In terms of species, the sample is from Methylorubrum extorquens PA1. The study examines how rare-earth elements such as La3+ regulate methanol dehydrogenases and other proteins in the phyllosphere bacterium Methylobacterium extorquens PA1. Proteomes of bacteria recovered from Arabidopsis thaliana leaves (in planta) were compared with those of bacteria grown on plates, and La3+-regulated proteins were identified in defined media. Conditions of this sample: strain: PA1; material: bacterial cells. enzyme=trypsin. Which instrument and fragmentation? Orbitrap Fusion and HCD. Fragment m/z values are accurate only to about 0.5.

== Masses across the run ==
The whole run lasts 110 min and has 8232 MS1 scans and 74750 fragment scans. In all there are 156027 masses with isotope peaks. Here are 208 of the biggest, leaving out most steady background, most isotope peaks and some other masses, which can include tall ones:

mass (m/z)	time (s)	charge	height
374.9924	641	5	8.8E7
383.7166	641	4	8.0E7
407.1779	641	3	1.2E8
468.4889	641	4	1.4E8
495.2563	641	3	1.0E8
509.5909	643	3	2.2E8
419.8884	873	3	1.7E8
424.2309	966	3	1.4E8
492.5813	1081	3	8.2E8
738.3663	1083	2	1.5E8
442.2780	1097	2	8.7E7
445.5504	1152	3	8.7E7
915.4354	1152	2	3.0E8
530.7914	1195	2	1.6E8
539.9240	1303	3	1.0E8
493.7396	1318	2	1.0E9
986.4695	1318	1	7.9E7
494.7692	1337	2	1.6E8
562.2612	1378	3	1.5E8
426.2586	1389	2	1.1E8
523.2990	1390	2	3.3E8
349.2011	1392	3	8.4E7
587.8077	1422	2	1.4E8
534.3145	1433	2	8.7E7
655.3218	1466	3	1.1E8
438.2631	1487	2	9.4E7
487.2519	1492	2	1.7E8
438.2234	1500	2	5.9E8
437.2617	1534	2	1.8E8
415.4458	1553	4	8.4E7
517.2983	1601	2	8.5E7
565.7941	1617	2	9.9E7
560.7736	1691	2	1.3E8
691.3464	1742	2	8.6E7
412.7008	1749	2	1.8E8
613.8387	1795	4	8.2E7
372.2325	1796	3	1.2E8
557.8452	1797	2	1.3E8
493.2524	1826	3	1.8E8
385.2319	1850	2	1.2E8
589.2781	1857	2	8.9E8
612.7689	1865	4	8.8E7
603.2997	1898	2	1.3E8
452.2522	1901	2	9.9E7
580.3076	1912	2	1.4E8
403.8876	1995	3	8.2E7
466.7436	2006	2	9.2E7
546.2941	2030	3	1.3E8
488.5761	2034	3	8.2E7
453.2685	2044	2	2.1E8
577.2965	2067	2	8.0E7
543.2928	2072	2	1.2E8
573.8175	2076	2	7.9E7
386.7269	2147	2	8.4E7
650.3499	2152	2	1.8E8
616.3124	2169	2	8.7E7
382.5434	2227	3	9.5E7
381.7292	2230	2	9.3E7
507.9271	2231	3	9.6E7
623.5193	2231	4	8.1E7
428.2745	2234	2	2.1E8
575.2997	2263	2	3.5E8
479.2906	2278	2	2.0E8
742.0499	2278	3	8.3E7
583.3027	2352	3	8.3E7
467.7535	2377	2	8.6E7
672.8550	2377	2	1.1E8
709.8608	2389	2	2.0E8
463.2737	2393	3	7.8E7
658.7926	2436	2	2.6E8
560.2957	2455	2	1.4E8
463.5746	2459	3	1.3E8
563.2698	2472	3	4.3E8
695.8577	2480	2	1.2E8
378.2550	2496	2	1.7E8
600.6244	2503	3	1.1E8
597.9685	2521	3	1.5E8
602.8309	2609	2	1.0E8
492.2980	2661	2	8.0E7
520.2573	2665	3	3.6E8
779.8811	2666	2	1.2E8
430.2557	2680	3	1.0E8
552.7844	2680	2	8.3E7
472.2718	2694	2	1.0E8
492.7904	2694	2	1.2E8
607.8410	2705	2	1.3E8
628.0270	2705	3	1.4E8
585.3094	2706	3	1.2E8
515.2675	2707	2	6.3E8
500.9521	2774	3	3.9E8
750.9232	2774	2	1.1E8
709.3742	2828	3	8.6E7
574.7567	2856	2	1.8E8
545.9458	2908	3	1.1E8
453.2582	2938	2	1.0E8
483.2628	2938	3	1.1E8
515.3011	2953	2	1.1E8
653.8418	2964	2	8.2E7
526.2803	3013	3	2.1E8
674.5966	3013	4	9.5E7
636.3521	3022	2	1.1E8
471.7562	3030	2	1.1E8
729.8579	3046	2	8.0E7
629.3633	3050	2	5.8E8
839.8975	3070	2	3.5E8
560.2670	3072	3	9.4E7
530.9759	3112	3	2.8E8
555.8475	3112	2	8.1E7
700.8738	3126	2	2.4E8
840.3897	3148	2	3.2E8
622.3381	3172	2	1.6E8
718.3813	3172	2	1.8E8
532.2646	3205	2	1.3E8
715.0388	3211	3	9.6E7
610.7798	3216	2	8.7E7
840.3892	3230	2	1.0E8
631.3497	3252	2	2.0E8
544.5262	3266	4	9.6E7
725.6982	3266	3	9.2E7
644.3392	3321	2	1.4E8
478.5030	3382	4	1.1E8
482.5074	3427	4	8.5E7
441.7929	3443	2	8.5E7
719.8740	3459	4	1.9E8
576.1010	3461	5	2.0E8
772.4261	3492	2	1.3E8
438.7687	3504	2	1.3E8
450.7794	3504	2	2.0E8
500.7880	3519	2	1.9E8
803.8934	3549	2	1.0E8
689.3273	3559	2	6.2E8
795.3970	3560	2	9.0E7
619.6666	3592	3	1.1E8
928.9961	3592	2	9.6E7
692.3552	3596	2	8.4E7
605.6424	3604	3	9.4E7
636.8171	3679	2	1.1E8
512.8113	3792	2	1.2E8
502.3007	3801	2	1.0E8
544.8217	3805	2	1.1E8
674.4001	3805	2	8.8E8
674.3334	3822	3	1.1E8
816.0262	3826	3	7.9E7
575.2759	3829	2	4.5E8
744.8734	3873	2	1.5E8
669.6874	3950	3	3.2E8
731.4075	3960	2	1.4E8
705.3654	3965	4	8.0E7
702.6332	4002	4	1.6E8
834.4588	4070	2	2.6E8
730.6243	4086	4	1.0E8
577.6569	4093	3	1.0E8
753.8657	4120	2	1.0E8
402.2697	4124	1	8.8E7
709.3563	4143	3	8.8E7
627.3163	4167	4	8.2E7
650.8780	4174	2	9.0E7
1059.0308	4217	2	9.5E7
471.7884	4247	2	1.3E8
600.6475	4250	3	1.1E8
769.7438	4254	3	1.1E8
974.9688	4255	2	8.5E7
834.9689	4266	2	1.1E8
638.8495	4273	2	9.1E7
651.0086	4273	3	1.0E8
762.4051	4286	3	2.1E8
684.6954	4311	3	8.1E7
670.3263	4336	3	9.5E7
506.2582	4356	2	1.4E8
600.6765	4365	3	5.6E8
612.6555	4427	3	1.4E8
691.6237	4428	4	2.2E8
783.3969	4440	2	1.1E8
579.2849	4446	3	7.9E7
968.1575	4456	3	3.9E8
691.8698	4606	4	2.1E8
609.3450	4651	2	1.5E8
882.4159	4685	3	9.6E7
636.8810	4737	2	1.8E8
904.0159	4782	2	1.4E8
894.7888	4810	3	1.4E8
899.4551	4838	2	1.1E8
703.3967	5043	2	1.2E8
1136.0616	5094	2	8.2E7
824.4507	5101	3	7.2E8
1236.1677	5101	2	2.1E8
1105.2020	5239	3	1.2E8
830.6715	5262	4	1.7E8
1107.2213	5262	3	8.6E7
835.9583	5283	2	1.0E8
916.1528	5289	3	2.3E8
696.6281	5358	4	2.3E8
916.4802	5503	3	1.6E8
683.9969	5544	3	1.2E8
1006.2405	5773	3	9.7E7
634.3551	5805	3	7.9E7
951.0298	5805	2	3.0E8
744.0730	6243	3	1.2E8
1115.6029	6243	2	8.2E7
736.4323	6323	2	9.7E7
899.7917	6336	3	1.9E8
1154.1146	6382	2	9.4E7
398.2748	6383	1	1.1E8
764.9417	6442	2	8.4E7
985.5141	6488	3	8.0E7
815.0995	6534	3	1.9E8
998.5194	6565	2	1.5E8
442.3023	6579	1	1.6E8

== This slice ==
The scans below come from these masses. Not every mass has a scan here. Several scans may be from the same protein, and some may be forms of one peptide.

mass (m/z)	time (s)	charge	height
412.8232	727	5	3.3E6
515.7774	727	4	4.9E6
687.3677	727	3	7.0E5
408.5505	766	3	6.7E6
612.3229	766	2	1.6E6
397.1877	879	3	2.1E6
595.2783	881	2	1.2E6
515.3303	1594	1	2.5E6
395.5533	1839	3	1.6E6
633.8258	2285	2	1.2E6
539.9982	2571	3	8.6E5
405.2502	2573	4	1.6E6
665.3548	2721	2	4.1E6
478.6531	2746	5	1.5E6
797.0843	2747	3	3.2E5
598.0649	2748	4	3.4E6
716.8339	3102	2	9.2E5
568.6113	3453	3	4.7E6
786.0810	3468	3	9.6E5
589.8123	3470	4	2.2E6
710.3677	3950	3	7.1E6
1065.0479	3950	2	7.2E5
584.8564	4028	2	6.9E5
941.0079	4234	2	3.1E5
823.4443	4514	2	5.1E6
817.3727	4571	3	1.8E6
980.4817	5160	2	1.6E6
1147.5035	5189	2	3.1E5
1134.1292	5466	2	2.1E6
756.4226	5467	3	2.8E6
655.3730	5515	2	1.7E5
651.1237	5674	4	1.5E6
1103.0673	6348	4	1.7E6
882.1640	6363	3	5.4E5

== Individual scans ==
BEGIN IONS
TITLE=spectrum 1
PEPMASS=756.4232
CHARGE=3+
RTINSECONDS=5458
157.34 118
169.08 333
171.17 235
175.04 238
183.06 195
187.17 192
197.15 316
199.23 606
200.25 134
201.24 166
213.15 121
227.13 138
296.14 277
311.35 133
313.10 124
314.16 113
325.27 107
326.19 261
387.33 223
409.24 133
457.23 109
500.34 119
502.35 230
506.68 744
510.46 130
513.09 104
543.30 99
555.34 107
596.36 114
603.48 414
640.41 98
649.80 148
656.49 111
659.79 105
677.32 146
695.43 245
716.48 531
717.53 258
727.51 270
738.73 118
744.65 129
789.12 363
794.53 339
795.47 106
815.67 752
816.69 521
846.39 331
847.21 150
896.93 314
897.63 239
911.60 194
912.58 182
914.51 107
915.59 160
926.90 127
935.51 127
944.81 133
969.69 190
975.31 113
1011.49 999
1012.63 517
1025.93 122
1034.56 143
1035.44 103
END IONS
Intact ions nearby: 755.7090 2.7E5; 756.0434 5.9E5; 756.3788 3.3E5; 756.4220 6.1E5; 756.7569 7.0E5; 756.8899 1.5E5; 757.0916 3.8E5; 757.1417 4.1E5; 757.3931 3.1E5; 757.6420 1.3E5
Leading candidate: LIAGAETAIETGEPVVLTDVIR - 99%
Source protein: Glutamate synthase [NADPH] large chain (BK022_15095, A0A1S1P404, Methylorubrum extorquens)
Fragment ions: 175.04 = y1, 199.23 = a2, 227.13 = b2, 387.33 = y3, 502.35 = y4, 506.68 = y9(2+), 555.34 = b6, 603.48 = y5, 649.80 = y12(2+), 656.49 = b7, 677.32 = b14(2+), 716.48 = y6, 717.53 = y6 13C, 727.51 = b8, 815.67 = y7, 897.63 = y8-17, 914.51 = y8, 969.69 = b10, 1011.49 = y9, 1012.63 = y9 13C

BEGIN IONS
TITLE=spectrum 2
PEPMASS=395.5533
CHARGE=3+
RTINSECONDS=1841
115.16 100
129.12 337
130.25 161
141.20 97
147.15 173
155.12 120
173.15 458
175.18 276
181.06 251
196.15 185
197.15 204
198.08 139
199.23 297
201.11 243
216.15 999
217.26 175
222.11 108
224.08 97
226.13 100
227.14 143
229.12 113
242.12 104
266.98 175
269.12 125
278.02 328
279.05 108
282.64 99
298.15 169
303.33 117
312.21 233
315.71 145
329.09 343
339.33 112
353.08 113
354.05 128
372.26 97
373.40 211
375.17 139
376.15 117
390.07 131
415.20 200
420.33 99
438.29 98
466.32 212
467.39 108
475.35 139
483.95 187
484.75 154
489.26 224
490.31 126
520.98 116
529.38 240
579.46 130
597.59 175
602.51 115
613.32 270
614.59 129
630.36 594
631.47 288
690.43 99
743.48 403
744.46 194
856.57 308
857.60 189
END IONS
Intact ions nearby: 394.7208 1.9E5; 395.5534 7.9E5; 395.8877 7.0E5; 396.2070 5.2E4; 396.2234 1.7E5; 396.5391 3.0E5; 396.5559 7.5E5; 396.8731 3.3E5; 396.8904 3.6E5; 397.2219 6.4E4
Leading candidate: LSQLLTNHMK - 99%
Source protein: Glutamate synthase [NADPH] large chain (BK022_15095, A0A1S1P404, Methylorubrum extorquens)
Fragment ions: 129.12 = y1-18, 147.15 = y1, 173.15 = a2, 201.11 = b2, 278.02 = y2 or b5(2+), 312.21 = b3-17, 315.71 = y5(2+), 372.26 = y6(2+), 415.20 = y3, 529.38 = y4, 630.36 = y5, 631.47 = y5 13C, 743.48 = y6, 744.46 = y6 13C, 856.57 = y7, 857.60 = y7 13C

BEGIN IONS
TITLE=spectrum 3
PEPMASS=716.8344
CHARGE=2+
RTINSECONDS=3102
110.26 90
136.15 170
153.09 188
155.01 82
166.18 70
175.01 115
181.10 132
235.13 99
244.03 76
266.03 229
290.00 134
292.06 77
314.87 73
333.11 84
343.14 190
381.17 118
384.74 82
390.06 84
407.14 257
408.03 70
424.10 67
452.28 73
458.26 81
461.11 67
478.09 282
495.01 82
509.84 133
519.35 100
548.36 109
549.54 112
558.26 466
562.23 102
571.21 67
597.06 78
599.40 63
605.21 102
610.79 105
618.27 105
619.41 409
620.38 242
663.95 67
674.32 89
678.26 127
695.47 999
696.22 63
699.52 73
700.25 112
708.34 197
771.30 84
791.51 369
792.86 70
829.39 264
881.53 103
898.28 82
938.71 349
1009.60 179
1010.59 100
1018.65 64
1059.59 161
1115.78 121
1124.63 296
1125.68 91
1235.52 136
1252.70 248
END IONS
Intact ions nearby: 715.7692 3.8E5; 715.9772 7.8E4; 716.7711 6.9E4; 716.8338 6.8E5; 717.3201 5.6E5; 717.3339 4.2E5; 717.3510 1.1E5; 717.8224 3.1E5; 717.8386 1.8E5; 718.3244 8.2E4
Leading candidate: [Carbamyl]-HQDAFGDAPIYR - 90%
Source protein: Glutamate synthase [NADPH] large chain (BK022_15095, A0A1S1P404, Methylorubrum extorquens)
Fragment ions: 110.26 = immonium H, 136.15 = immonium Y, 153.09 = a1, 181.10 = b1, 292.06 = b2-17, 407.14 = b3-17, 408.03 = b3-17 13C, 424.10 = b3, 548.36 = y4, 619.41 = y5, 699.52 = b6, 791.51 = y7, 938.71 = y8, 1009.60 = y9, 1010.59 = y9 13C, 1124.63 = y10, 1125.68 = y10 13C, 1252.70 = y11

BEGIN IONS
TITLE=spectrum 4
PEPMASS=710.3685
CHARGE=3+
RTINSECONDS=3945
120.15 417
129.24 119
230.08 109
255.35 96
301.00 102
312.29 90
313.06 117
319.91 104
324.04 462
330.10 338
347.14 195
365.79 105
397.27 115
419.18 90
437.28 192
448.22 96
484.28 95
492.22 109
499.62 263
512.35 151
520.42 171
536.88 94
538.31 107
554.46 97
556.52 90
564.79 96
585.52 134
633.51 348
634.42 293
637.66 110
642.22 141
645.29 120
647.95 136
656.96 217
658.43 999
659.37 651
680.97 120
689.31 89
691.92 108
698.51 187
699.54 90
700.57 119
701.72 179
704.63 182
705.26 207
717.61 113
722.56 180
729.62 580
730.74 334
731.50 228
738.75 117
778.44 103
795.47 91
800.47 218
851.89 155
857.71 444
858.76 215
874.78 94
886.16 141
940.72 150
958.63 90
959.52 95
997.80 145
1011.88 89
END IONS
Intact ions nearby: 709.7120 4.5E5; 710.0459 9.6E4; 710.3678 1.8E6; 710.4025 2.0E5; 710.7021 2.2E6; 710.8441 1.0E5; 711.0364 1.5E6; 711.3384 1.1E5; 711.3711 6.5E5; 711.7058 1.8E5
Leading candidate: ADHITISGFDGGTGAAPLTSIK - 99%
Source protein: Glutamate synthase [NADPH] large chain (BK022_15095, A0A1S1P404, Methylorubrum extorquens)
Fragment ions: 120.15 = immonium F, 324.04 = b3, 330.10 = y6(2+) or y3-17, 347.14 = y3, 419.18 = b4-18, 437.28 = b4, 448.22 = y4, 536.88 = y12(2+), 538.31 = b5, 658.43 = y6, 704.63 = prec-18(3+), 729.62 = y7, 730.74 = y7 13C, 795.47 = b8, 800.47 = y8, 857.71 = y9, 858.76 = y9 13C, 958.63 = y10

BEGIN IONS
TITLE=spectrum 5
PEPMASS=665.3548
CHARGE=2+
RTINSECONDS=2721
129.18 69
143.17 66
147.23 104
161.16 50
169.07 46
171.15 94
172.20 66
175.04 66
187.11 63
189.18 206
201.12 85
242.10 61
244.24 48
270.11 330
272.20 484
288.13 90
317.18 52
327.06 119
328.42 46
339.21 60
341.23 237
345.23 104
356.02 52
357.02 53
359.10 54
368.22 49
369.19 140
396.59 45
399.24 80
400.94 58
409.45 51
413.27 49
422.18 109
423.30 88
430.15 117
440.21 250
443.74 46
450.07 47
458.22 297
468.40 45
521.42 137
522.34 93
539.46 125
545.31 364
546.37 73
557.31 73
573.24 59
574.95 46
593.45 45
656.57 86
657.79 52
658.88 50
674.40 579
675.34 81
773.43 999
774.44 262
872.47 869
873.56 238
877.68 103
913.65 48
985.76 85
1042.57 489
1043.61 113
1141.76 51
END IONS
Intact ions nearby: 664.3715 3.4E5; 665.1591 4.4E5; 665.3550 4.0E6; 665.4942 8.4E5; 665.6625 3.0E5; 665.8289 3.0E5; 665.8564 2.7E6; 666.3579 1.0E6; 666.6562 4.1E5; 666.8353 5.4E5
Leading candidate: TSVGLVVESGEPR - 99%
Source protein: Glutamate synthase [NADPH] large chain (BK022_15095, A0A1S1P404, Methylorubrum extorquens)
Fragment ions: 161.16 = a2, 171.15 = b2-18, 175.04 = y1, 189.18 = b2, 270.11 = b3-18, 272.20 = y2, 288.13 = b3, 317.18 = a4, 327.06 = b4-18, 345.23 = b4, 440.21 = y4-18 or b5-18, 458.22 = y4 or b5, 545.31 = y5, 546.37 = y5 13C, 557.31 = b6, 674.40 = y6, 675.34 = y6 13C, 773.43 = y7, 774.44 = y7 13C, 872.47 = y8, 873.56 = y8 13C, 1042.57 = y10, 1043.61 = y10 13C, 1141.76 = y11

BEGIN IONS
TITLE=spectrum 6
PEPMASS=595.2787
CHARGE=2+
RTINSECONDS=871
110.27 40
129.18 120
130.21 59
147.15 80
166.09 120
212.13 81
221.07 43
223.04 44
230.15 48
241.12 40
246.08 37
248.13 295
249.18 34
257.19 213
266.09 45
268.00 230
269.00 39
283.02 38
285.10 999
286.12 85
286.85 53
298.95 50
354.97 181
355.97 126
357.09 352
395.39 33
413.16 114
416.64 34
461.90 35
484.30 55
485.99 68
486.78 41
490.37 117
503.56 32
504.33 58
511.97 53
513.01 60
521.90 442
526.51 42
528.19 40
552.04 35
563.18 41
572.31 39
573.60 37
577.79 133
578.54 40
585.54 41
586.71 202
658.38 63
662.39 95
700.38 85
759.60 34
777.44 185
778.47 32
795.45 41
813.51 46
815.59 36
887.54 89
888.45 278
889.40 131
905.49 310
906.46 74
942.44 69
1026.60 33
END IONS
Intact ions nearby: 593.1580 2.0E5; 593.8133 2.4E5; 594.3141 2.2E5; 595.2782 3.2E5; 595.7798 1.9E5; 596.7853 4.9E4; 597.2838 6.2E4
Leading candidate: FHQDGDLETK - 99%
Source protein: Glutamate synthase [NADPH] large chain (BK022_15095, A0A1S1P404, Methylorubrum extorquens)
Fragment ions: 129.18 = y1-18, 147.15 = y1, 230.15 = y2-18, 248.13 = y2, 257.19 = a2, 285.10 = b2, 413.16 = b3, 490.37 = y4, 521.90 = y9(2+), 528.19 = b4, 662.39 = y6, 700.38 = b6, 777.44 = y7, 778.47 = y7 13C, 795.45 = b7-18, 813.51 = b7, 887.54 = y8-18, 888.45 = y8-17, 889.40 = y8-17 13C, 905.49 = y8, 906.46 = y8 13C, 942.44 = b8

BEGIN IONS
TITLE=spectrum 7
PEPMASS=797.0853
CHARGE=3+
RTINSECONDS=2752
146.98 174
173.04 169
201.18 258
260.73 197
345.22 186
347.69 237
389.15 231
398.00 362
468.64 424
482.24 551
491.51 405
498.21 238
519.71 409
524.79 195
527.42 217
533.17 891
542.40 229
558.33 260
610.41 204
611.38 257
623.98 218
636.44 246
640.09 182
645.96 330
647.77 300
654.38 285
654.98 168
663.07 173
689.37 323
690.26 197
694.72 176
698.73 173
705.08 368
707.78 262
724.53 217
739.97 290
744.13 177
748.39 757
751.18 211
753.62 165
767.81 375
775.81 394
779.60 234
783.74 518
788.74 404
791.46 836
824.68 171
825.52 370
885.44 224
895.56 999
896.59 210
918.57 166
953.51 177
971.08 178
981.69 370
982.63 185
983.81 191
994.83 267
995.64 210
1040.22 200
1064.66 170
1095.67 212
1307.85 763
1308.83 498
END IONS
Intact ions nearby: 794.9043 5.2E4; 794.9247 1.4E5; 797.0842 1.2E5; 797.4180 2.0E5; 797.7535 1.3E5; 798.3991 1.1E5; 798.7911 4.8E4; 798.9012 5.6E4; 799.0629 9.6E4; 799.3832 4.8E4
Leading candidate: LRGETHTWTPDTVATLQHAVR - 99%
Source protein: Glutamate synthase [NADPH] large chain (BK022_15095, A0A1S1P404, Methylorubrum extorquens)
Fragment ions: 345.22 = y3, 482.24 = y4, 491.51 = b8(2+), 498.21 = y9(2+), 610.41 = y5, 647.77 = b11(2+), 654.38 = y12(2+), 698.73 = b12(2+), 705.08 = y13(2+), 707.78 = y19(3+), 783.74 = b14(2+), 791.46 = prec-18(3+), 824.68 = y7, 895.56 = y8, 896.59 = y8 13C, 981.69 = b8, 982.63 = b8 13C, 994.83 = y9, 995.64 = y9 13C, 1064.66 = b9-18, 1095.67 = y10, 1307.85 = y12, 1308.83 = y12 13C

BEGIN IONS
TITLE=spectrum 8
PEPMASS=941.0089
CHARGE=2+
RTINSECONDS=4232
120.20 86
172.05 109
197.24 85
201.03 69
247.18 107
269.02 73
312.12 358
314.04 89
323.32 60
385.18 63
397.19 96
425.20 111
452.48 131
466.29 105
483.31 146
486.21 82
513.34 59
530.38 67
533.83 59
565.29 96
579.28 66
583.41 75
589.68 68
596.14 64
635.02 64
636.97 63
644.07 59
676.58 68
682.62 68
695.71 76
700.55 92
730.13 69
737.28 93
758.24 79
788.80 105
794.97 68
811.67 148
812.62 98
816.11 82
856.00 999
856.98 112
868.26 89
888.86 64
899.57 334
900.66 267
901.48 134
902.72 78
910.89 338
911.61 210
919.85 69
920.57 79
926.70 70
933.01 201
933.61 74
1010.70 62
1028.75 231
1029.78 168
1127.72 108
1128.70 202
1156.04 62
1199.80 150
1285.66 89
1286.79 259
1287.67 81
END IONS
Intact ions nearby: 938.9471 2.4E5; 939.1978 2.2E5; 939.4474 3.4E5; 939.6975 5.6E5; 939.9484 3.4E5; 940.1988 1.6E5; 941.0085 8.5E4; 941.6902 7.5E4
Leading candidate: [Carbamyl]-QPVDISAVEPASEIVKR - 90%
Source protein: Glutamate synthase [NADPH] large chain (BK022_15095, A0A1S1P404, Methylorubrum extorquens)
Fragment ions: 172.05 = b1, 466.29 = b4-17, 483.31 = b4, 579.28 = b5-17, 737.28 = b7-17, 899.57 = y8, 1010.70 = y9-18, 1028.75 = y9, 1029.78 = y9 13C, 1127.72 = y10, 1285.66 = y12

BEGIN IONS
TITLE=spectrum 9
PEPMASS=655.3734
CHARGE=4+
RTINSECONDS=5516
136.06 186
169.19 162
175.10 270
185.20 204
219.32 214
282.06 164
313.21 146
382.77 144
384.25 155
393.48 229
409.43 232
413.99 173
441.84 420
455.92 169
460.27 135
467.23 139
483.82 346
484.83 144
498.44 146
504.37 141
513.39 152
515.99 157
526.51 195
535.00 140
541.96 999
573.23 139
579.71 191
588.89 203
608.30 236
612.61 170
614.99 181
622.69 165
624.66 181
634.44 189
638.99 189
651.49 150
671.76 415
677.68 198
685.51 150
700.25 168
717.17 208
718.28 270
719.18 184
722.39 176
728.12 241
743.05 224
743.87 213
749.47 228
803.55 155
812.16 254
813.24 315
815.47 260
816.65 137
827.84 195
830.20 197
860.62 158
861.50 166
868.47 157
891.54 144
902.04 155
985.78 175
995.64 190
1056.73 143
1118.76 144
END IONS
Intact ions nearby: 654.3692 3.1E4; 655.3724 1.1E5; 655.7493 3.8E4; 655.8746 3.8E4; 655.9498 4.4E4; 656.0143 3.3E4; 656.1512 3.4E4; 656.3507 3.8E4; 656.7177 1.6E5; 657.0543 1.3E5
Leading candidate: M[Oxidation]VGPDRIPIPALLATAAVHNYLIR picked at isotope +1 - 98%
Source protein: Glutamate synthase [NADPH] large chain (BK022_15095, A0A1S1P404, Methylorubrum extorquens)
Fragment ions: 136.06 = immonium Y, 175.10 = y1, 393.48 = b7(2+), 441.84 = b8(2+), 498.44 = b9(2+), 541.96 = y15(3+), 614.99 = y11(2+), 638.99 = b12(2+), 671.76 = y12(2+), 728.12 = y13(2+), 812.16 = y15(2+), 815.47 = y6, 816.65 = y6 13C, 868.47 = y16(2+), 902.04 = b18(2+), 995.64 = b9, 1056.73 = y9

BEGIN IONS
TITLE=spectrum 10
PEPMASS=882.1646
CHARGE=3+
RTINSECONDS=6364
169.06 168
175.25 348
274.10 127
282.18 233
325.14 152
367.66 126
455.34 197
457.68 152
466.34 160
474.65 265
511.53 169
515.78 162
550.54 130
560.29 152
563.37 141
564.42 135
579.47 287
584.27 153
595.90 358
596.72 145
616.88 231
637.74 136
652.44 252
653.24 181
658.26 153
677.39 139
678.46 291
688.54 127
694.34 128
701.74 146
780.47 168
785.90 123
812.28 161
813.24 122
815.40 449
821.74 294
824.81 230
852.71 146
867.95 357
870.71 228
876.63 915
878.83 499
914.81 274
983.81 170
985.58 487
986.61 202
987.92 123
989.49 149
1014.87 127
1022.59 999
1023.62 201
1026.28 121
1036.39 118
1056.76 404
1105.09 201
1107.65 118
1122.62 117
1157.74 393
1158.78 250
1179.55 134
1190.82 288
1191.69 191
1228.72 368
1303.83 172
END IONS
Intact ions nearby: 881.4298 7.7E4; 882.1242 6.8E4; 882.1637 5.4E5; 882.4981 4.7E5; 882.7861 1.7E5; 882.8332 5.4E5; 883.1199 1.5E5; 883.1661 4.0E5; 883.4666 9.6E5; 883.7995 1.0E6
Leading candidate: [Carbamyl]-MVGPDRIPIPALLATAAVHNYLIR - 60%
Source protein: Glutamate synthase [NADPH] large chain (BK022_15095, A0A1S1P404, Methylorubrum extorquens), if the peptide is right
Fragment ions: 175.25 = y1, 274.10 = b2, 455.34 = b8(2+), 579.47 = y10(2+) or y16(3+), 595.90 = b11(2+), 652.44 = b12(2+), 678.46 = y5, 701.74 = y19(3+), 812.28 = y15(2+), 815.40 = y6, 821.74 = b16-18(2+), 876.63 = prec-18(3+), 914.81 = y7, 985.58 = y8, 986.61 = y8 13C, 1022.59 = b9, 1023.62 = b9 13C, 1056.76 = y9, 1122.62 = b21(2+), 1157.74 = y10, 1158.78 = y10 13C, 1179.55 = b22(2+), 1190.82 = b11, 1191.69 = b11 13C, 1228.72 = y11, 1303.83 = b12

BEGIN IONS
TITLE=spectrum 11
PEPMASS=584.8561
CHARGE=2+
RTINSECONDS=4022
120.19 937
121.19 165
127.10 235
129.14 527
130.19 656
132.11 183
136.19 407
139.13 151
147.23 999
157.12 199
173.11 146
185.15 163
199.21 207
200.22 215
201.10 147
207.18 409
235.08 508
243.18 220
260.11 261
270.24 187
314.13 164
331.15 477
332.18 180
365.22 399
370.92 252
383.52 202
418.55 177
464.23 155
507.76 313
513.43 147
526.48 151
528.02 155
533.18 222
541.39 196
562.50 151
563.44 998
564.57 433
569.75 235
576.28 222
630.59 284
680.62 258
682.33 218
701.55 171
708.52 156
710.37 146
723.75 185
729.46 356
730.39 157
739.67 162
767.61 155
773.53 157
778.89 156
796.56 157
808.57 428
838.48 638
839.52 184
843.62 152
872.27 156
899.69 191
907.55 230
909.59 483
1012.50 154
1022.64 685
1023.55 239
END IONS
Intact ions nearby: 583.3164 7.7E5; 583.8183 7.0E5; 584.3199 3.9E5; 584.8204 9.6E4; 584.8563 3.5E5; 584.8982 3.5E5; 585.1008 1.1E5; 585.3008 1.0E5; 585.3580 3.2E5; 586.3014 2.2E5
Leading candidate: [Carbamyl]-LIIRPSDALK - 85%
Source protein: Glutamate synthase [NADPH] large chain (BK022_15095, A0A1S1P404, Methylorubrum extorquens)
Fragment ions: 129.14 = a1, 147.23 = y1, 157.12 = b1, 243.18 = y2-17, 260.11 = y2, 270.24 = b2, 331.15 = y3, 365.22 = b3-18, 383.52 = b3, 533.18 = y5, 630.59 = y6, 838.48 = b7, 839.52 = b7 13C, 899.69 = y8, 909.59 = b8, 1012.50 = y9, 1022.64 = b9, 1023.55 = b9 13C

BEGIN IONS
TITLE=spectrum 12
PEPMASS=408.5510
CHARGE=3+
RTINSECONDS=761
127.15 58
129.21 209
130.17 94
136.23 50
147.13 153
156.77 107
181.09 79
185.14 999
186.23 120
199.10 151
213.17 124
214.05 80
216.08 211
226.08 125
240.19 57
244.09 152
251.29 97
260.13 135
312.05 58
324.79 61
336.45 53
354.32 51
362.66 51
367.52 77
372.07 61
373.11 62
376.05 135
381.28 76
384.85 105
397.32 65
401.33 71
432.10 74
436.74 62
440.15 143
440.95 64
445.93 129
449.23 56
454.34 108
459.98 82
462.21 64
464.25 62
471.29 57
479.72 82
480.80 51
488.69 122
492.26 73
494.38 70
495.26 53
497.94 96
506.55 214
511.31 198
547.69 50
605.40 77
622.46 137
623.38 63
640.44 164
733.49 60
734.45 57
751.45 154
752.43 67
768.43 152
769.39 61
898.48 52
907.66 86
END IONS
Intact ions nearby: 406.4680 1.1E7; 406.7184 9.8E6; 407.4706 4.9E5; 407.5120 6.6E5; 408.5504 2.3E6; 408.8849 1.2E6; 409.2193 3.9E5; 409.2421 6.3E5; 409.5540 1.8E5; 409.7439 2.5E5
Leading candidate: LVNEQENHLK - 99%
Source protein: Glutamate synthase [NADPH] large chain (BK022_15095, A0A1S1P404, Methylorubrum extorquens)
Fragment ions: 129.21 = y1-18, 147.13 = y1, 185.14 = a2, 199.10 = y3(2+), 213.17 = b2, 260.13 = y2, 384.85 = y6(2+), 397.32 = y3, 449.23 = y7(2+), 494.38 = y4-17, 506.55 = y8(2+), 511.31 = y4, 640.44 = y5, 768.43 = y6, 769.39 = y6 13C

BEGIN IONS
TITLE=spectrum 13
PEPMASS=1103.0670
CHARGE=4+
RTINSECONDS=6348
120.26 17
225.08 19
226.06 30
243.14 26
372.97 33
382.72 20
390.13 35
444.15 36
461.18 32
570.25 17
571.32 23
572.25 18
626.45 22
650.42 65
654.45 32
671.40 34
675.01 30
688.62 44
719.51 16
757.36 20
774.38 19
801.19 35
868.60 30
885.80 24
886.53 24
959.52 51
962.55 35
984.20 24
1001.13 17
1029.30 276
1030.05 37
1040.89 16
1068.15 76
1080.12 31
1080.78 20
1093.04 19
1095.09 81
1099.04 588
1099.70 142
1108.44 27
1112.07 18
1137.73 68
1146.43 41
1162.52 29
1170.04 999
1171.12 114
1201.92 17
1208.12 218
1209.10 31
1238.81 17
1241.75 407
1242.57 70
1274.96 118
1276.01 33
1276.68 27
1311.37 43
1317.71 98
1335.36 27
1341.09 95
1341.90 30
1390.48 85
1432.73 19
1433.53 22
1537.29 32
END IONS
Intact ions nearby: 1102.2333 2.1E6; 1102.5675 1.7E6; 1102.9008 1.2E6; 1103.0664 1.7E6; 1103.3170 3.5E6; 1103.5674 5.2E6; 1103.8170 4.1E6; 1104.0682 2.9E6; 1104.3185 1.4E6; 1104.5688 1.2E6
Leading candidate: QNFAQVTNPPIDPIREEAVMSLVSFIGPRPNLLDMEGASR - 90%
Source protein: Glutamate synthase [NADPH] large chain (BK022_15095, A0A1S1P404, Methylorubrum extorquens)
Fragment ions: 226.06 = b2-17, 243.14 = b2, 444.15 = b4-17, 461.18 = b4, 571.32 = b5-18, 650.42 = y6, 671.40 = b6-17, 886.53 = b8-17, 1029.30 = y28(3+), 1080.12 = y20(2+), 1170.04 = b21(2+) or y32(3+), 1208.12 = y33(3+), 1241.75 = y34(3+), 1341.09 = y37(3+) or b36(3+)

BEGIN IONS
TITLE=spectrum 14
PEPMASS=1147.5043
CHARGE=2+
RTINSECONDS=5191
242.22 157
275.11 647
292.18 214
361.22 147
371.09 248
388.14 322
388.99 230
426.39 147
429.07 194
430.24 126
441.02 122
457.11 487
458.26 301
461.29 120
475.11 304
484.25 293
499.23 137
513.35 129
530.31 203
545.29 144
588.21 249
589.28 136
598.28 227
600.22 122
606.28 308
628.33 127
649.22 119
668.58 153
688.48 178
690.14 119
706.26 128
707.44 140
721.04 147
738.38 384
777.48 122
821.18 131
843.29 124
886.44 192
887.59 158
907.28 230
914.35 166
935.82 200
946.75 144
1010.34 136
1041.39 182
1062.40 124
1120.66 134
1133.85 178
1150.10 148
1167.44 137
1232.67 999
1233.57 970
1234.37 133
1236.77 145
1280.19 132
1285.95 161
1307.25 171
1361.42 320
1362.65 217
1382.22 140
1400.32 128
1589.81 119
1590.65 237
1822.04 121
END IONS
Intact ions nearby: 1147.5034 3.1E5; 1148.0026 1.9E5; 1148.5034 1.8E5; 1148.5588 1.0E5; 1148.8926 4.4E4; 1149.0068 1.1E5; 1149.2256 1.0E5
Leading candidate: C[Carbamidomethyl]NLSMVDLEPVEEEDDLMR - 99%
Source protein: Glutamate synthase [NADPH] large chain (BK022_15095, A0A1S1P404, Methylorubrum extorquens)
Fragment ions: 275.11 = b2, 371.09 = b3-17, 388.14 = b3, 457.11 = b4-18, 475.11 = b4, 588.21 = b5-18, 606.28 = b5, 649.22 = y5, 907.28 = y7, 1062.40 = b9, 1232.67 = y10, 1233.57 = y10 13C, 1361.42 = y11, 1589.81 = y13

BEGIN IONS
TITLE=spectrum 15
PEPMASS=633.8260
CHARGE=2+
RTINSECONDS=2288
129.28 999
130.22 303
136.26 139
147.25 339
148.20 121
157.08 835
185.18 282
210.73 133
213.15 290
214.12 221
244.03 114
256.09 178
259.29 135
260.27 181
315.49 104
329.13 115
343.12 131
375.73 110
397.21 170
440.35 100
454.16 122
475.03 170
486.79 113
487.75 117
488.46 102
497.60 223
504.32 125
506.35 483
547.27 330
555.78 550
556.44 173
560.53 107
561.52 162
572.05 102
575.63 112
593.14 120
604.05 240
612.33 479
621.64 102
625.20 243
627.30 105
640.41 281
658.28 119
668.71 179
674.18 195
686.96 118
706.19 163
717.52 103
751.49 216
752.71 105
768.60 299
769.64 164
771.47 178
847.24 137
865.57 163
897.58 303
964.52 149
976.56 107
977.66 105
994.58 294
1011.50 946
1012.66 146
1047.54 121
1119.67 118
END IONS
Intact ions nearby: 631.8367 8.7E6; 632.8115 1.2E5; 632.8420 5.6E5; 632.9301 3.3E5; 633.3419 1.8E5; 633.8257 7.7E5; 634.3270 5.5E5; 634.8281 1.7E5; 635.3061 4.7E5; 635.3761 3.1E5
Compared with scan 12, the neutral mass is about 43.01 Da heavier. Shared peaks include scan 12's y1, y2, y3, y5, y6 and y8(2+). Shifted by that mass: that scan's b2 to 256.09.
Leading candidate: [Carbamyl]-LVNEQENHLK - 85%
Source protein: Glutamate synthase [NADPH] large chain (BK022_15095, A0A1S1P404, Methylorubrum extorquens)
Fragment ions: 129.28 = a1, 147.25 = y1, 157.08 = b1, 256.09 = b2, 260.27 = y2, 397.21 = y3, 506.35 = y8(2+), 555.78 = y9(2+), 625.20 = prec-18(2+), 627.30 = b5, 640.41 = y5, 768.60 = y6, 769.64 = y6 13C, 897.58 = y7, 1011.50 = y8, 1012.66 = y8 13C

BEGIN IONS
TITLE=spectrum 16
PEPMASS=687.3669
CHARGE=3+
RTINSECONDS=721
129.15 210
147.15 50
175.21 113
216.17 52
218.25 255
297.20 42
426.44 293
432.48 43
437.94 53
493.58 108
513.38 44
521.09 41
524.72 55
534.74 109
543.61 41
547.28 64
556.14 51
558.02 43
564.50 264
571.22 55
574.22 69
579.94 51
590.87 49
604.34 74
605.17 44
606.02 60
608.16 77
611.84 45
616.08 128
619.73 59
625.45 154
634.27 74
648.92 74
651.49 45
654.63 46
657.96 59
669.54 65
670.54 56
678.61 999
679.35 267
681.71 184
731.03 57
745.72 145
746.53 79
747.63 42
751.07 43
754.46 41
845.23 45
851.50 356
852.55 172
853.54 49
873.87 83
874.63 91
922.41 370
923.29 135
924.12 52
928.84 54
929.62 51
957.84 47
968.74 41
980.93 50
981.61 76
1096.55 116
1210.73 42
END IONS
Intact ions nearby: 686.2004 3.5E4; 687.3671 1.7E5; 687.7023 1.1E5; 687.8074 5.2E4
Leading candidate: VSQGAKPGEGGQLPGHKVDAK - 99%
Source protein: Glutamate synthase [NADPH] large chain (BK022_15095, A0A1S1P404, Methylorubrum extorquens)
Fragment ions: 129.15 = y1-18, 147.15 = y1, 218.25 = y2, 297.20 = b3-18, 426.44 = y8(2+), 571.22 = b6, 625.45 = y19(3+), 679.35 = y6-18, 681.71 = prec-18(3+), 745.72 = y15(2+), 751.07 = b16(2+), 754.46 = y7, 845.23 = y17(2+), 851.50 = y8, 852.55 = y8 13C, 873.87 = y18(2+), 922.41 = b19(2+), 1096.55 = b12

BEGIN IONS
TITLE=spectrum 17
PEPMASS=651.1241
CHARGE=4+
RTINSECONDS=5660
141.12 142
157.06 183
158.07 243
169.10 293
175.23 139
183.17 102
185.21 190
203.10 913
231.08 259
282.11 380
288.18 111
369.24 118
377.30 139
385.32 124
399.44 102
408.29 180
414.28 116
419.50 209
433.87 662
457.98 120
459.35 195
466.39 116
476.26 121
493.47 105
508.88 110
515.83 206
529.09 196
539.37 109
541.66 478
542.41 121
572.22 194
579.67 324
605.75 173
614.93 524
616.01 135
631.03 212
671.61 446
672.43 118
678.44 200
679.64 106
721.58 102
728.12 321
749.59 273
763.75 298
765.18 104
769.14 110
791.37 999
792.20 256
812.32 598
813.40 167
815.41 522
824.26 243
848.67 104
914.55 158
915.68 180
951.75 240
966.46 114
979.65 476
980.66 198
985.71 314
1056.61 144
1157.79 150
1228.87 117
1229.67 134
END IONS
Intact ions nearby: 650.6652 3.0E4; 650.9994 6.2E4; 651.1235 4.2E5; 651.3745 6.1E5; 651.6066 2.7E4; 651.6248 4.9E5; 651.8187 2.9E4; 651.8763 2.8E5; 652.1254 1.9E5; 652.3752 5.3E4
Leading candidate: MVGPDRIPIPALLATAAVHNYLIR - 99%
Source protein: Glutamate synthase [NADPH] large chain (BK022_15095, A0A1S1P404, Methylorubrum extorquens)
Fragment ions: 157.06 = y1-18, 158.07 = y1-17, 175.23 = y1, 203.10 = a2, 231.08 = b2, 288.18 = y2 or b3, 385.32 = b4 or b7(2+), 408.29 = y6(2+), 433.87 = b8(2+), 457.98 = y7(2+), 493.47 = y8(2+), 529.09 = y9(2+), 541.66 = y15(3+), 579.67 = y16(3+) or y10(2+), 614.93 = y11(2+), 631.03 = b12(2+), 671.61 = y12(2+), 678.44 = y5, 728.12 = y13(2+), 763.75 = y14(2+), 791.37 = y22(3+), 812.32 = y15(2+), 815.41 = y6, 914.55 = y7, 979.65 = b9, 980.66 = b9 13C, 985.71 = y8, 1056.61 = y9, 1228.87 = y11

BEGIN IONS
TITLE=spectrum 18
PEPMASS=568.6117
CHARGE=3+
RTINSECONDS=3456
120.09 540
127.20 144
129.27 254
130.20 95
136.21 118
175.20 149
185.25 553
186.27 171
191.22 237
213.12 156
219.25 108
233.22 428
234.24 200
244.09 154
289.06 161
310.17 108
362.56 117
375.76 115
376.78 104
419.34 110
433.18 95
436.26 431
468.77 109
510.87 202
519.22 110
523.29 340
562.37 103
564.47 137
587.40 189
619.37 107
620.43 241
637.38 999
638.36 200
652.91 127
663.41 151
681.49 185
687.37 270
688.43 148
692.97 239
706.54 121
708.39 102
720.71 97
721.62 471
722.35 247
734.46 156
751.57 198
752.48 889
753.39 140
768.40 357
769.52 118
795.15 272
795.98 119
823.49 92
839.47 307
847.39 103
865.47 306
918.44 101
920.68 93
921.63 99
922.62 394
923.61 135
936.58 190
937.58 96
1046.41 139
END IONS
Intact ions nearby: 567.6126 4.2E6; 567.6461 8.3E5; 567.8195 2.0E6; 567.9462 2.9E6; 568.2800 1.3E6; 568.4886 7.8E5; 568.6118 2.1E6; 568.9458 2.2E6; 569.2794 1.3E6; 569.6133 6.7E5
Leading candidate: EAHETLAIAMNSFGGR - 99%
Source protein: Glutamate synthase [NADPH] large chain (BK022_15095, A0A1S1P404, Methylorubrum extorquens)
Fragment ions: 120.09 = immonium F, 175.20 = y1, 310.17 = a3, 436.26 = y4, 468.77 = b9(2+), 523.29 = y5, 619.37 = y12(2+) or y6-18, 637.38 = y6, 638.36 = y6 13C, 663.41 = b6-18, 681.49 = b6, 708.39 = b13(2+), 752.48 = y14(2+) or b7, 768.40 = y7, 769.52 = y7 13C, 839.47 = y8, 865.47 = b8, 936.58 = b9, 937.58 = b9 13C

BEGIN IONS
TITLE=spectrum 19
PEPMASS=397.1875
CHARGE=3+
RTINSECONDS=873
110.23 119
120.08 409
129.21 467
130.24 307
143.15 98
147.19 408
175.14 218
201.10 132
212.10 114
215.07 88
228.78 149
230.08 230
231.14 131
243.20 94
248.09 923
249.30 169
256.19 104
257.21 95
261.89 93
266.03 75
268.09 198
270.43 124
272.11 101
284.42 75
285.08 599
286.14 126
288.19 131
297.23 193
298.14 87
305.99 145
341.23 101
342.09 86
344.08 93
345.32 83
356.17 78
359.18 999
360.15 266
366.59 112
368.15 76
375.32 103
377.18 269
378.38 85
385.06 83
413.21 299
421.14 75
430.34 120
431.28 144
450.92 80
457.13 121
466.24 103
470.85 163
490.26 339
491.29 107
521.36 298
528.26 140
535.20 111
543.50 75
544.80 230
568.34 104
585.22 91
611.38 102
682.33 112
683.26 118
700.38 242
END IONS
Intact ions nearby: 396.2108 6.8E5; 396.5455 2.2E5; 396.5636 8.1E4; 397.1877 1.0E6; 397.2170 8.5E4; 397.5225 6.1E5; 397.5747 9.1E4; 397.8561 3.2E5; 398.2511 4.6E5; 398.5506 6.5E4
The same neutral mass as scan 6, at another charge and at about the same time. Shared peaks include that scan's b2, b3, b4, y1, y2 and y4.
Leading candidate: FHQDGDLETK - 99%
Source protein: Glutamate synthase [NADPH] large chain (BK022_15095, A0A1S1P404, Methylorubrum extorquens)
Fragment ions: 120.08 = immonium F, 143.15 = b2(2+), 147.19 = y1, 248.09 = y2, 285.08 = b2, 359.18 = y3-18, 377.18 = y3, 413.21 = b3, 490.26 = y4, 491.29 = y4 13C, 528.26 = b4, 585.22 = b5

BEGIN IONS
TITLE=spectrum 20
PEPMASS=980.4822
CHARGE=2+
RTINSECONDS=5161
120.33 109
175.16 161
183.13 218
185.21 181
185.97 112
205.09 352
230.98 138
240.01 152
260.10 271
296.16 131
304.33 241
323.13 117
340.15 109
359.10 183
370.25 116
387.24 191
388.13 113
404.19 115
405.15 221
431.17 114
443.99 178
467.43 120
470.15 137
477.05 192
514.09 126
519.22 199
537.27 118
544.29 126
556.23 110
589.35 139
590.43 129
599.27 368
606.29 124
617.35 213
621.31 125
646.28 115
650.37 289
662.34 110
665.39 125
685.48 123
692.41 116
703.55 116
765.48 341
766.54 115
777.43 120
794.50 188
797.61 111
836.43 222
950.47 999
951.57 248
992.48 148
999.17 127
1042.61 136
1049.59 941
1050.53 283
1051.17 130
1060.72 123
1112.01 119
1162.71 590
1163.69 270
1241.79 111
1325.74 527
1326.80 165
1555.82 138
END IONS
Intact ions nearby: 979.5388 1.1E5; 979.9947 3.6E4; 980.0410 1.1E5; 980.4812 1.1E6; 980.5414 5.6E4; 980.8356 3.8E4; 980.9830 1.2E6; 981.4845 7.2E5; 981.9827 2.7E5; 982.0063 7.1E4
Leading candidate: FGVTTEYLVNADMMQIK - 99%
Source protein: Glutamate synthase [NADPH] large chain (BK022_15095, A0A1S1P404, Methylorubrum extorquens)
Fragment ions: 205.09 = b2, 260.10 = y2, 304.33 = b3, 370.25 = y3-18, 387.24 = b4-18, 405.15 = b4, 519.22 = y4, 617.35 = b6-18, 650.37 = y5, 765.48 = y6, 766.54 = y6 13C, 836.43 = y7, 950.47 = y8, 951.57 = y8 13C, 992.48 = b9-18, 1049.59 = y9, 1050.53 = y9 13C, 1162.71 = y10, 1163.69 = y10 13C, 1325.74 = y11, 1326.80 = y11 13C, 1555.82 = y13

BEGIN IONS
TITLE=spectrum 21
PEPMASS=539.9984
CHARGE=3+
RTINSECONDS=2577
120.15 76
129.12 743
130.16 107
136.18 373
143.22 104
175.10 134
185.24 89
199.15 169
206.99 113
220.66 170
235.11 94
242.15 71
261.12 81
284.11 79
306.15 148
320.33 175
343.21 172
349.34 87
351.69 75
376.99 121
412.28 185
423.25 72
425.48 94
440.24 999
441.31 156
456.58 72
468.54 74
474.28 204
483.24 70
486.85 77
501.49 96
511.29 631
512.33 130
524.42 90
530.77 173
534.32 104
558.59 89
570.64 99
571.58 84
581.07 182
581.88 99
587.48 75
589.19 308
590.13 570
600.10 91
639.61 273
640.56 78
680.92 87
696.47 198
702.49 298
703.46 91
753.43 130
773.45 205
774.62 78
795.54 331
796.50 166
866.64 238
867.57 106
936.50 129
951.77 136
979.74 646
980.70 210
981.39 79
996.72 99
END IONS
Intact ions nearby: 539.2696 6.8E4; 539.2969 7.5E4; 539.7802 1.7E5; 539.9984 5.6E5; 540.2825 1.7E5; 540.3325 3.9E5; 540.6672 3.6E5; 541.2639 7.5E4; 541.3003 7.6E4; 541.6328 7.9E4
Leading candidate: LIIRPSDALKAPPAR - 99%
Source protein: Glutamate synthase [NADPH] large chain (BK022_15095, A0A1S1P404, Methylorubrum extorquens)
Fragment ions: 175.10 = y1, 199.15 = a2, 220.66 = y4(2+), 320.33 = y6(2+), 343.21 = y3, 376.99 = y7(2+), 412.28 = y8(2+), 423.25 = y4-17, 440.24 = y4, 441.31 = y4 13C, 468.54 = a4, 511.29 = y5, 512.33 = y5 13C, 534.32 = prec-18(3+), 581.07 = b11-18(2+), 590.13 = b11(2+), 639.61 = y6, 640.56 = y6 13C, 696.47 = y13(2+), 753.43 = y14(2+), 795.54 = b7, 796.50 = b7 13C, 866.64 = b8, 867.57 = b8 13C, 979.74 = b9, 980.70 = b9 13C

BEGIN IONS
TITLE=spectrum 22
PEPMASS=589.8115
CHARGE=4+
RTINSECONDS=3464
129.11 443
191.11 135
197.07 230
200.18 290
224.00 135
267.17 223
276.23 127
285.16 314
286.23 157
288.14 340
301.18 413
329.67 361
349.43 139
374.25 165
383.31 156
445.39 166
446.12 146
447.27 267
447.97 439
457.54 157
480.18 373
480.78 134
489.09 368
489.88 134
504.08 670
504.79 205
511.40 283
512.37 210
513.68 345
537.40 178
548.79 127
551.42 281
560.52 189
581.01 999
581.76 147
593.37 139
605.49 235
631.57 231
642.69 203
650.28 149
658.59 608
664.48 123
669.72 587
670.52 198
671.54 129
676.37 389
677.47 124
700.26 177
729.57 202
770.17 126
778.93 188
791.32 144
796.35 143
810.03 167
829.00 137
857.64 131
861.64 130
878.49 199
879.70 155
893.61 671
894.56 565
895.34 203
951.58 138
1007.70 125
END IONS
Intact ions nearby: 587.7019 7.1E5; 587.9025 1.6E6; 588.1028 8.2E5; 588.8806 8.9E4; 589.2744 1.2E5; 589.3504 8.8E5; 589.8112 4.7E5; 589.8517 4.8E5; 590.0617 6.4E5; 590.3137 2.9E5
Relative to scan 4, this peptide measures about 227.13 Da heavier. Recurring here: that scan's y6, y7 and y9. Moved by the same mass: that scan's b3 to 551.42 (b5 here), b4 to 664.48 (b6 here).
Leading candidate: ARADHITISGFDGGTGAAPLTSIK - 99%
Source protein: Glutamate synthase [NADPH] large chain (BK022_15095, A0A1S1P404, Methylorubrum extorquens)
Fragment ions: 129.11 = y1-18, 200.18 = a2, 276.23 = b5(2+), 383.31 = b7(2+), 480.18 = y10(2+), 551.42 = b5, 658.59 = y6, 664.48 = b6, 729.57 = y7, 770.17 = b16-18(2+), 778.93 = b16(2+), 857.64 = y9, 861.64 = b8-17, 878.49 = b8

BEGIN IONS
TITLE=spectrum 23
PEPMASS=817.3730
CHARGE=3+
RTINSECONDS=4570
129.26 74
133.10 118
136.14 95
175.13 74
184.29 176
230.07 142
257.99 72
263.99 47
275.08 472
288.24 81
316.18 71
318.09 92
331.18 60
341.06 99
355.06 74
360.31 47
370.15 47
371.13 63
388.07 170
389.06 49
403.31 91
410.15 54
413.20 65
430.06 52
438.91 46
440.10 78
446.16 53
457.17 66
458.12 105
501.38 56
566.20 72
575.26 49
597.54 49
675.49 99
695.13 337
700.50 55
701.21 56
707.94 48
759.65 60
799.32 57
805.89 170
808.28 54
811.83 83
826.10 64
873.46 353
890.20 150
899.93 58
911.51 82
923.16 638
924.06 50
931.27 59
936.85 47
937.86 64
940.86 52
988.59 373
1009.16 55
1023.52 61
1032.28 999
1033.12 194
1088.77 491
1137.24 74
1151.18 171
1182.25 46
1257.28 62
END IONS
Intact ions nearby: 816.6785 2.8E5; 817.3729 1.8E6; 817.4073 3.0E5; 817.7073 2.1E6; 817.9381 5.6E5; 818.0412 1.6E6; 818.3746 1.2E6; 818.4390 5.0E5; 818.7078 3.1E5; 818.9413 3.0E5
Leading candidate: C[Carbamidomethyl]NLSMVDLEPVEEEDDLMRR - 99%
Source protein: Glutamate synthase [NADPH] large chain (BK022_15095, A0A1S1P404, Methylorubrum extorquens)
Fragment ions: 133.10 = a1, 175.13 = y1, 257.99 = b2-17, 275.08 = b2, 288.24 = y4(2+), 331.18 = y2, 360.31 = a3, 370.15 = b3-18, 371.13 = b3-17, 388.07 = b3, 389.06 = b3 13C, 403.31 = y6(2+), 457.17 = b4-18, 575.26 = y4, 695.13 = y11(2+), 873.46 = y14(2+), 923.16 = y15(2+), 988.59 = y16(2+), 1032.28 = y17(2+), 1088.77 = y18(2+)

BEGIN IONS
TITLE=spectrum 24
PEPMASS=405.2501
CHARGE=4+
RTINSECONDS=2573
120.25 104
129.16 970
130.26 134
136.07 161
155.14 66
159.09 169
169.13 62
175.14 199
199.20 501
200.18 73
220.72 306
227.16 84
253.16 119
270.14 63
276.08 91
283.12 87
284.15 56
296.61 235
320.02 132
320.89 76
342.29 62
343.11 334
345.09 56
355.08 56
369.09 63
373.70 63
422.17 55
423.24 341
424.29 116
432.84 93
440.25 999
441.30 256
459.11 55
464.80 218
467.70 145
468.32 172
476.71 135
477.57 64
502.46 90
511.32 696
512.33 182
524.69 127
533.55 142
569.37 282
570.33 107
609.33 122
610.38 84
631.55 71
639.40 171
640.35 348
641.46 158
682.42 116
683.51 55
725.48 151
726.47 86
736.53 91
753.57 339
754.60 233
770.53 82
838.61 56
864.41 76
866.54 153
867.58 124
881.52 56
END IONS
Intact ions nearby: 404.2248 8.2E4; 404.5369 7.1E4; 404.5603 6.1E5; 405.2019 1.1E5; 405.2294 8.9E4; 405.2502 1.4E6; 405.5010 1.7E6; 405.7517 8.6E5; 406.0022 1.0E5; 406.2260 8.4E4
Same neutral mass as scan 21, in a different charge state and at about the same time. Recurring here: that scan's b8, y1, y3, y4, y4(2+), y5 and y6.
Leading candidate: LIIRPSDALKAPPAR - 99%
Source protein: Glutamate synthase [NADPH] large chain (BK022_15095, A0A1S1P404, Methylorubrum extorquens)
Fragment ions: 175.14 = y1, 199.20 = a2, 220.72 = y4(2+), 227.16 = b2, 343.11 = y3, 422.17 = y4-18, 423.24 = y4-17, 424.29 = y4-17 13C, 440.25 = y4, 441.30 = y4 13C, 464.80 = y13(3+), 511.32 = y5, 512.33 = y5 13C, 639.40 = y6, 640.35 = y12(2+), 866.54 = b8

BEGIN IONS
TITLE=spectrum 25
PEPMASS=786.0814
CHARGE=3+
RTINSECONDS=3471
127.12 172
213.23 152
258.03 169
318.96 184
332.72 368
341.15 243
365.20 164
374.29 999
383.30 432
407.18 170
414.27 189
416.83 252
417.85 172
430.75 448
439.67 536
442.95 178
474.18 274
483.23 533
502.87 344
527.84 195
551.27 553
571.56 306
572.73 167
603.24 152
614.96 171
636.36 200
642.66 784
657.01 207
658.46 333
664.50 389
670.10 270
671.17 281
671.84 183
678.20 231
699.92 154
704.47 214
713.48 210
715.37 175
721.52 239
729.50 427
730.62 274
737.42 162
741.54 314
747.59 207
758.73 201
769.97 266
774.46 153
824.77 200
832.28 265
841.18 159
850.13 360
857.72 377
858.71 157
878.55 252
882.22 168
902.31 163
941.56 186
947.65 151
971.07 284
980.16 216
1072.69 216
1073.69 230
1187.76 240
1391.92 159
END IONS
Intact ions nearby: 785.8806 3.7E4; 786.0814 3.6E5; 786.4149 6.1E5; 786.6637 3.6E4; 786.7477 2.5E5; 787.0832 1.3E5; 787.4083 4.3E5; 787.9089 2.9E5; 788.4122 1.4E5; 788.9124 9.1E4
Same neutral mass as scan 22, in a different charge state and at about the same time. Shared peaks include that scan's b5, b6, b7(2+), b8, y6, y7 and y9.
Leading candidate: ARADHITISGFDGGTGAAPLTSIK - 99%
Source protein: Glutamate synthase [NADPH] large chain (BK022_15095, A0A1S1P404, Methylorubrum extorquens)
Fragment ions: 332.72 = b6(2+), 383.30 = b7(2+), 414.27 = b4, 439.67 = b8(2+), 483.23 = b9(2+), 527.84 = y12-18(2+), 551.27 = b5, 636.36 = a6, 642.66 = b12(2+) or y20-18(3+), 658.46 = y6, 664.50 = b6, 699.92 = b14(2+) or b22(3+), 729.50 = y7, 737.42 = a7 or b23(3+), 741.54 = b15-18(2+), 769.97 = b16-18(2+), 841.18 = b18-18(2+), 850.13 = b18(2+), 857.72 = y9, 858.71 = y9 13C, 878.55 = b8, 941.56 = y10-17, 947.65 = b9-18, 1072.69 = y12, 1187.76 = y13

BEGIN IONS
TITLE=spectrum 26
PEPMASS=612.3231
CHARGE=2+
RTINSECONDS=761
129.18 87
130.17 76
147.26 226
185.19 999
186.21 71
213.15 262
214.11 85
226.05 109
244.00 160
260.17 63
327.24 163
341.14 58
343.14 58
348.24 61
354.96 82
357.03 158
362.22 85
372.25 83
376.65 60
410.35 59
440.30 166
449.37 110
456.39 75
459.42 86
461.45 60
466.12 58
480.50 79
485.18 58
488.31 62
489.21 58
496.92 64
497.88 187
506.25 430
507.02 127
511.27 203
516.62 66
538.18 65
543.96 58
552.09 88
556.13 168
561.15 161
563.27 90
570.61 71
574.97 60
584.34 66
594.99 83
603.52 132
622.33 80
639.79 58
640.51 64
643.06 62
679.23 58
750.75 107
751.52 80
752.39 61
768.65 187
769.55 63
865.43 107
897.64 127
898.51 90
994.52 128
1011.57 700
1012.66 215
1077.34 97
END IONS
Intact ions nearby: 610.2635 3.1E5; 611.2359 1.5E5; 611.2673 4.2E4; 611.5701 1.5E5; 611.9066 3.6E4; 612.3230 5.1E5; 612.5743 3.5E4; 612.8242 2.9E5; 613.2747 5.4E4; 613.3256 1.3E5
The same neutral mass as scan 12, at another charge and at about the same time. The peaks in common include scan 12's b2, y1, y2, y4, y5, y6, y7(2+) and y8(2+).
Leading candidate: LVNEQENHLK - 99%
Source protein: Glutamate synthase [NADPH] large chain (BK022_15095, A0A1S1P404, Methylorubrum extorquens)
Fragment ions: 129.18 = y1-18, 147.26 = y1, 185.19 = a2, 213.15 = b2, 260.17 = y2, 327.24 = b3, 449.37 = y7(2+), 456.39 = b4, 506.25 = y8(2+), 511.27 = y4, 556.13 = y9(2+), 584.34 = b5, 603.52 = prec-18(2+), 622.33 = y5-18, 640.51 = y5, 768.65 = y6, 769.55 = y6 13C, 897.64 = y7, 898.51 = y7 13C, 994.52 = y8-17, 1011.57 = y8, 1012.66 = y8 13C

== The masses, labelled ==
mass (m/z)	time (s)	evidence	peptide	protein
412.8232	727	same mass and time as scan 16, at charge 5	VSQGAKPGEGGQLPGHKVDAK	Glutamate synthase [NADPH] large chain (A0A1S1P404)
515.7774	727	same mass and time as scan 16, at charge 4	VSQGAKPGEGGQLPGHKVDAK	Glutamate synthase [NADPH] large chain (A0A1S1P404)
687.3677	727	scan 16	VSQGAKPGEGGQLPGHKVDAK	Glutamate synthase [NADPH] large chain (A0A1S1P404)
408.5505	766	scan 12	LVNEQENHLK	Glutamate synthase [NADPH] large chain (A0A1S1P404)
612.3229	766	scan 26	LVNEQENHLK	Glutamate synthase [NADPH] large chain (A0A1S1P404)
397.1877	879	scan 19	FHQDGDLETK	Glutamate synthase [NADPH] large chain (A0A1S1P404)
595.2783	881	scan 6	FHQDGDLETK	Glutamate synthase [NADPH] large chain (A0A1S1P404)
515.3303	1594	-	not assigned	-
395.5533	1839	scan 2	LSQLLTNHMK	Glutamate synthase [NADPH] large chain (A0A1S1P404)
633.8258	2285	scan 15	[Carbamyl]-LVNEQENHLK	Glutamate synthase [NADPH] large chain (A0A1S1P404)
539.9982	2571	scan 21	LIIRPSDALKAPPAR	Glutamate synthase [NADPH] large chain (A0A1S1P404)
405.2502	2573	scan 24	LIIRPSDALKAPPAR	Glutamate synthase [NADPH] large chain (A0A1S1P404)
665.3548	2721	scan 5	TSVGLVVESGEPR	Glutamate synthase [NADPH] large chain (A0A1S1P404)
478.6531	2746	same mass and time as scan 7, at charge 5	LRGETHTWTPDTVATLQHAVR	Glutamate synthase [NADPH] large chain (A0A1S1P404)
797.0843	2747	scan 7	LRGETHTWTPDTVATLQHAVR	Glutamate synthase [NADPH] large chain (A0A1S1P404)
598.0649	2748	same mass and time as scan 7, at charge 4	LRGETHTWTPDTVATLQHAVR	Glutamate synthase [NADPH] large chain (A0A1S1P404)
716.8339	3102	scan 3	[Carbamyl]-HQDAFGDAPIYR	Glutamate synthase [NADPH] large chain (A0A1S1P404)
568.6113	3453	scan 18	EAHETLAIAMNSFGGR	Glutamate synthase [NADPH] large chain (A0A1S1P404)
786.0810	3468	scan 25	ARADHITISGFDGGTGAAPLTSIK	Glutamate synthase [NADPH] large chain (A0A1S1P404)
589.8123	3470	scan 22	ARADHITISGFDGGTGAAPLTSIK	Glutamate synthase [NADPH] large chain (A0A1S1P404)
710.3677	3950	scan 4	ADHITISGFDGGTGAAPLTSIK	Glutamate synthase [NADPH] large chain (A0A1S1P404)
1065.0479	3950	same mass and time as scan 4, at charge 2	ADHITISGFDGGTGAAPLTSIK	Glutamate synthase [NADPH] large chain (A0A1S1P404)
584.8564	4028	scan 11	[Carbamyl]-LIIRPSDALK	Glutamate synthase [NADPH] large chain (A0A1S1P404)
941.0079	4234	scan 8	[Carbamyl]-QPVDISAVEPASEIVKR	Glutamate synthase [NADPH] large chain (A0A1S1P404)
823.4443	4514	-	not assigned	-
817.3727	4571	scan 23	C[Carbamidomethyl]NLSMVDLEPVEEEDDLMRR	Glutamate synthase [NADPH] large chain (A0A1S1P404)
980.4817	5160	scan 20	FGVTTEYLVNADMMQIK	Glutamate synthase [NADPH] large chain (A0A1S1P404)
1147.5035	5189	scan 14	C[Carbamidomethyl]NLSMVDLEPVEEEDDLMR	Glutamate synthase [NADPH] large chain (A0A1S1P404)
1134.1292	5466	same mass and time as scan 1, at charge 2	LIAGAETAIETGEPVVLTDVIR	Glutamate synthase [NADPH] large chain (A0A1S1P404)
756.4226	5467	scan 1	LIAGAETAIETGEPVVLTDVIR	Glutamate synthase [NADPH] large chain (A0A1S1P404)
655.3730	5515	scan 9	M[Oxidation]VGPDRIPIPALLATAAVHNYLIR picked at isotope +1	Glutamate synthase [NADPH] large chain (A0A1S1P404)
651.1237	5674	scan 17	MVGPDRIPIPALLATAAVHNYLIR	Glutamate synthase [NADPH] large chain (A0A1S1P404)
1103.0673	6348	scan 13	QNFAQVTNPPIDPIREEAVMSLVSFIGPRPNLLDMEGASR	Glutamate synthase [NADPH] large chain (A0A1S1P404)
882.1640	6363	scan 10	[Carbamyl]-MVGPDRIPIPALLATAAVHNYLIR (uncertain)	Glutamate synthase [NADPH] large chain (A0A1S1P404), if the peptide is right

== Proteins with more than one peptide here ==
- Scans 1, 2, 3, 4, 5, 6, 7, 8, 9, 11, 12, 13, 14, 15, 16, 17, 18, 19, 20, 21, 22, 23, 24, 25 and 26: 19 peptides of Glutamate synthase [NADPH] large chain (BK022_15095, A0A1S1P404, Methylorubrum extorquens). These scans cover residues 552-591, 666-689, 694-706, 817-828, 841-861, 874-883, 900-916, 930-945, 979-1016, 1080-1103, 1281-1302, 1371-1385, 1471-1500 and 1517-1526 of its 1572 residues. Scan 10 may belong here too.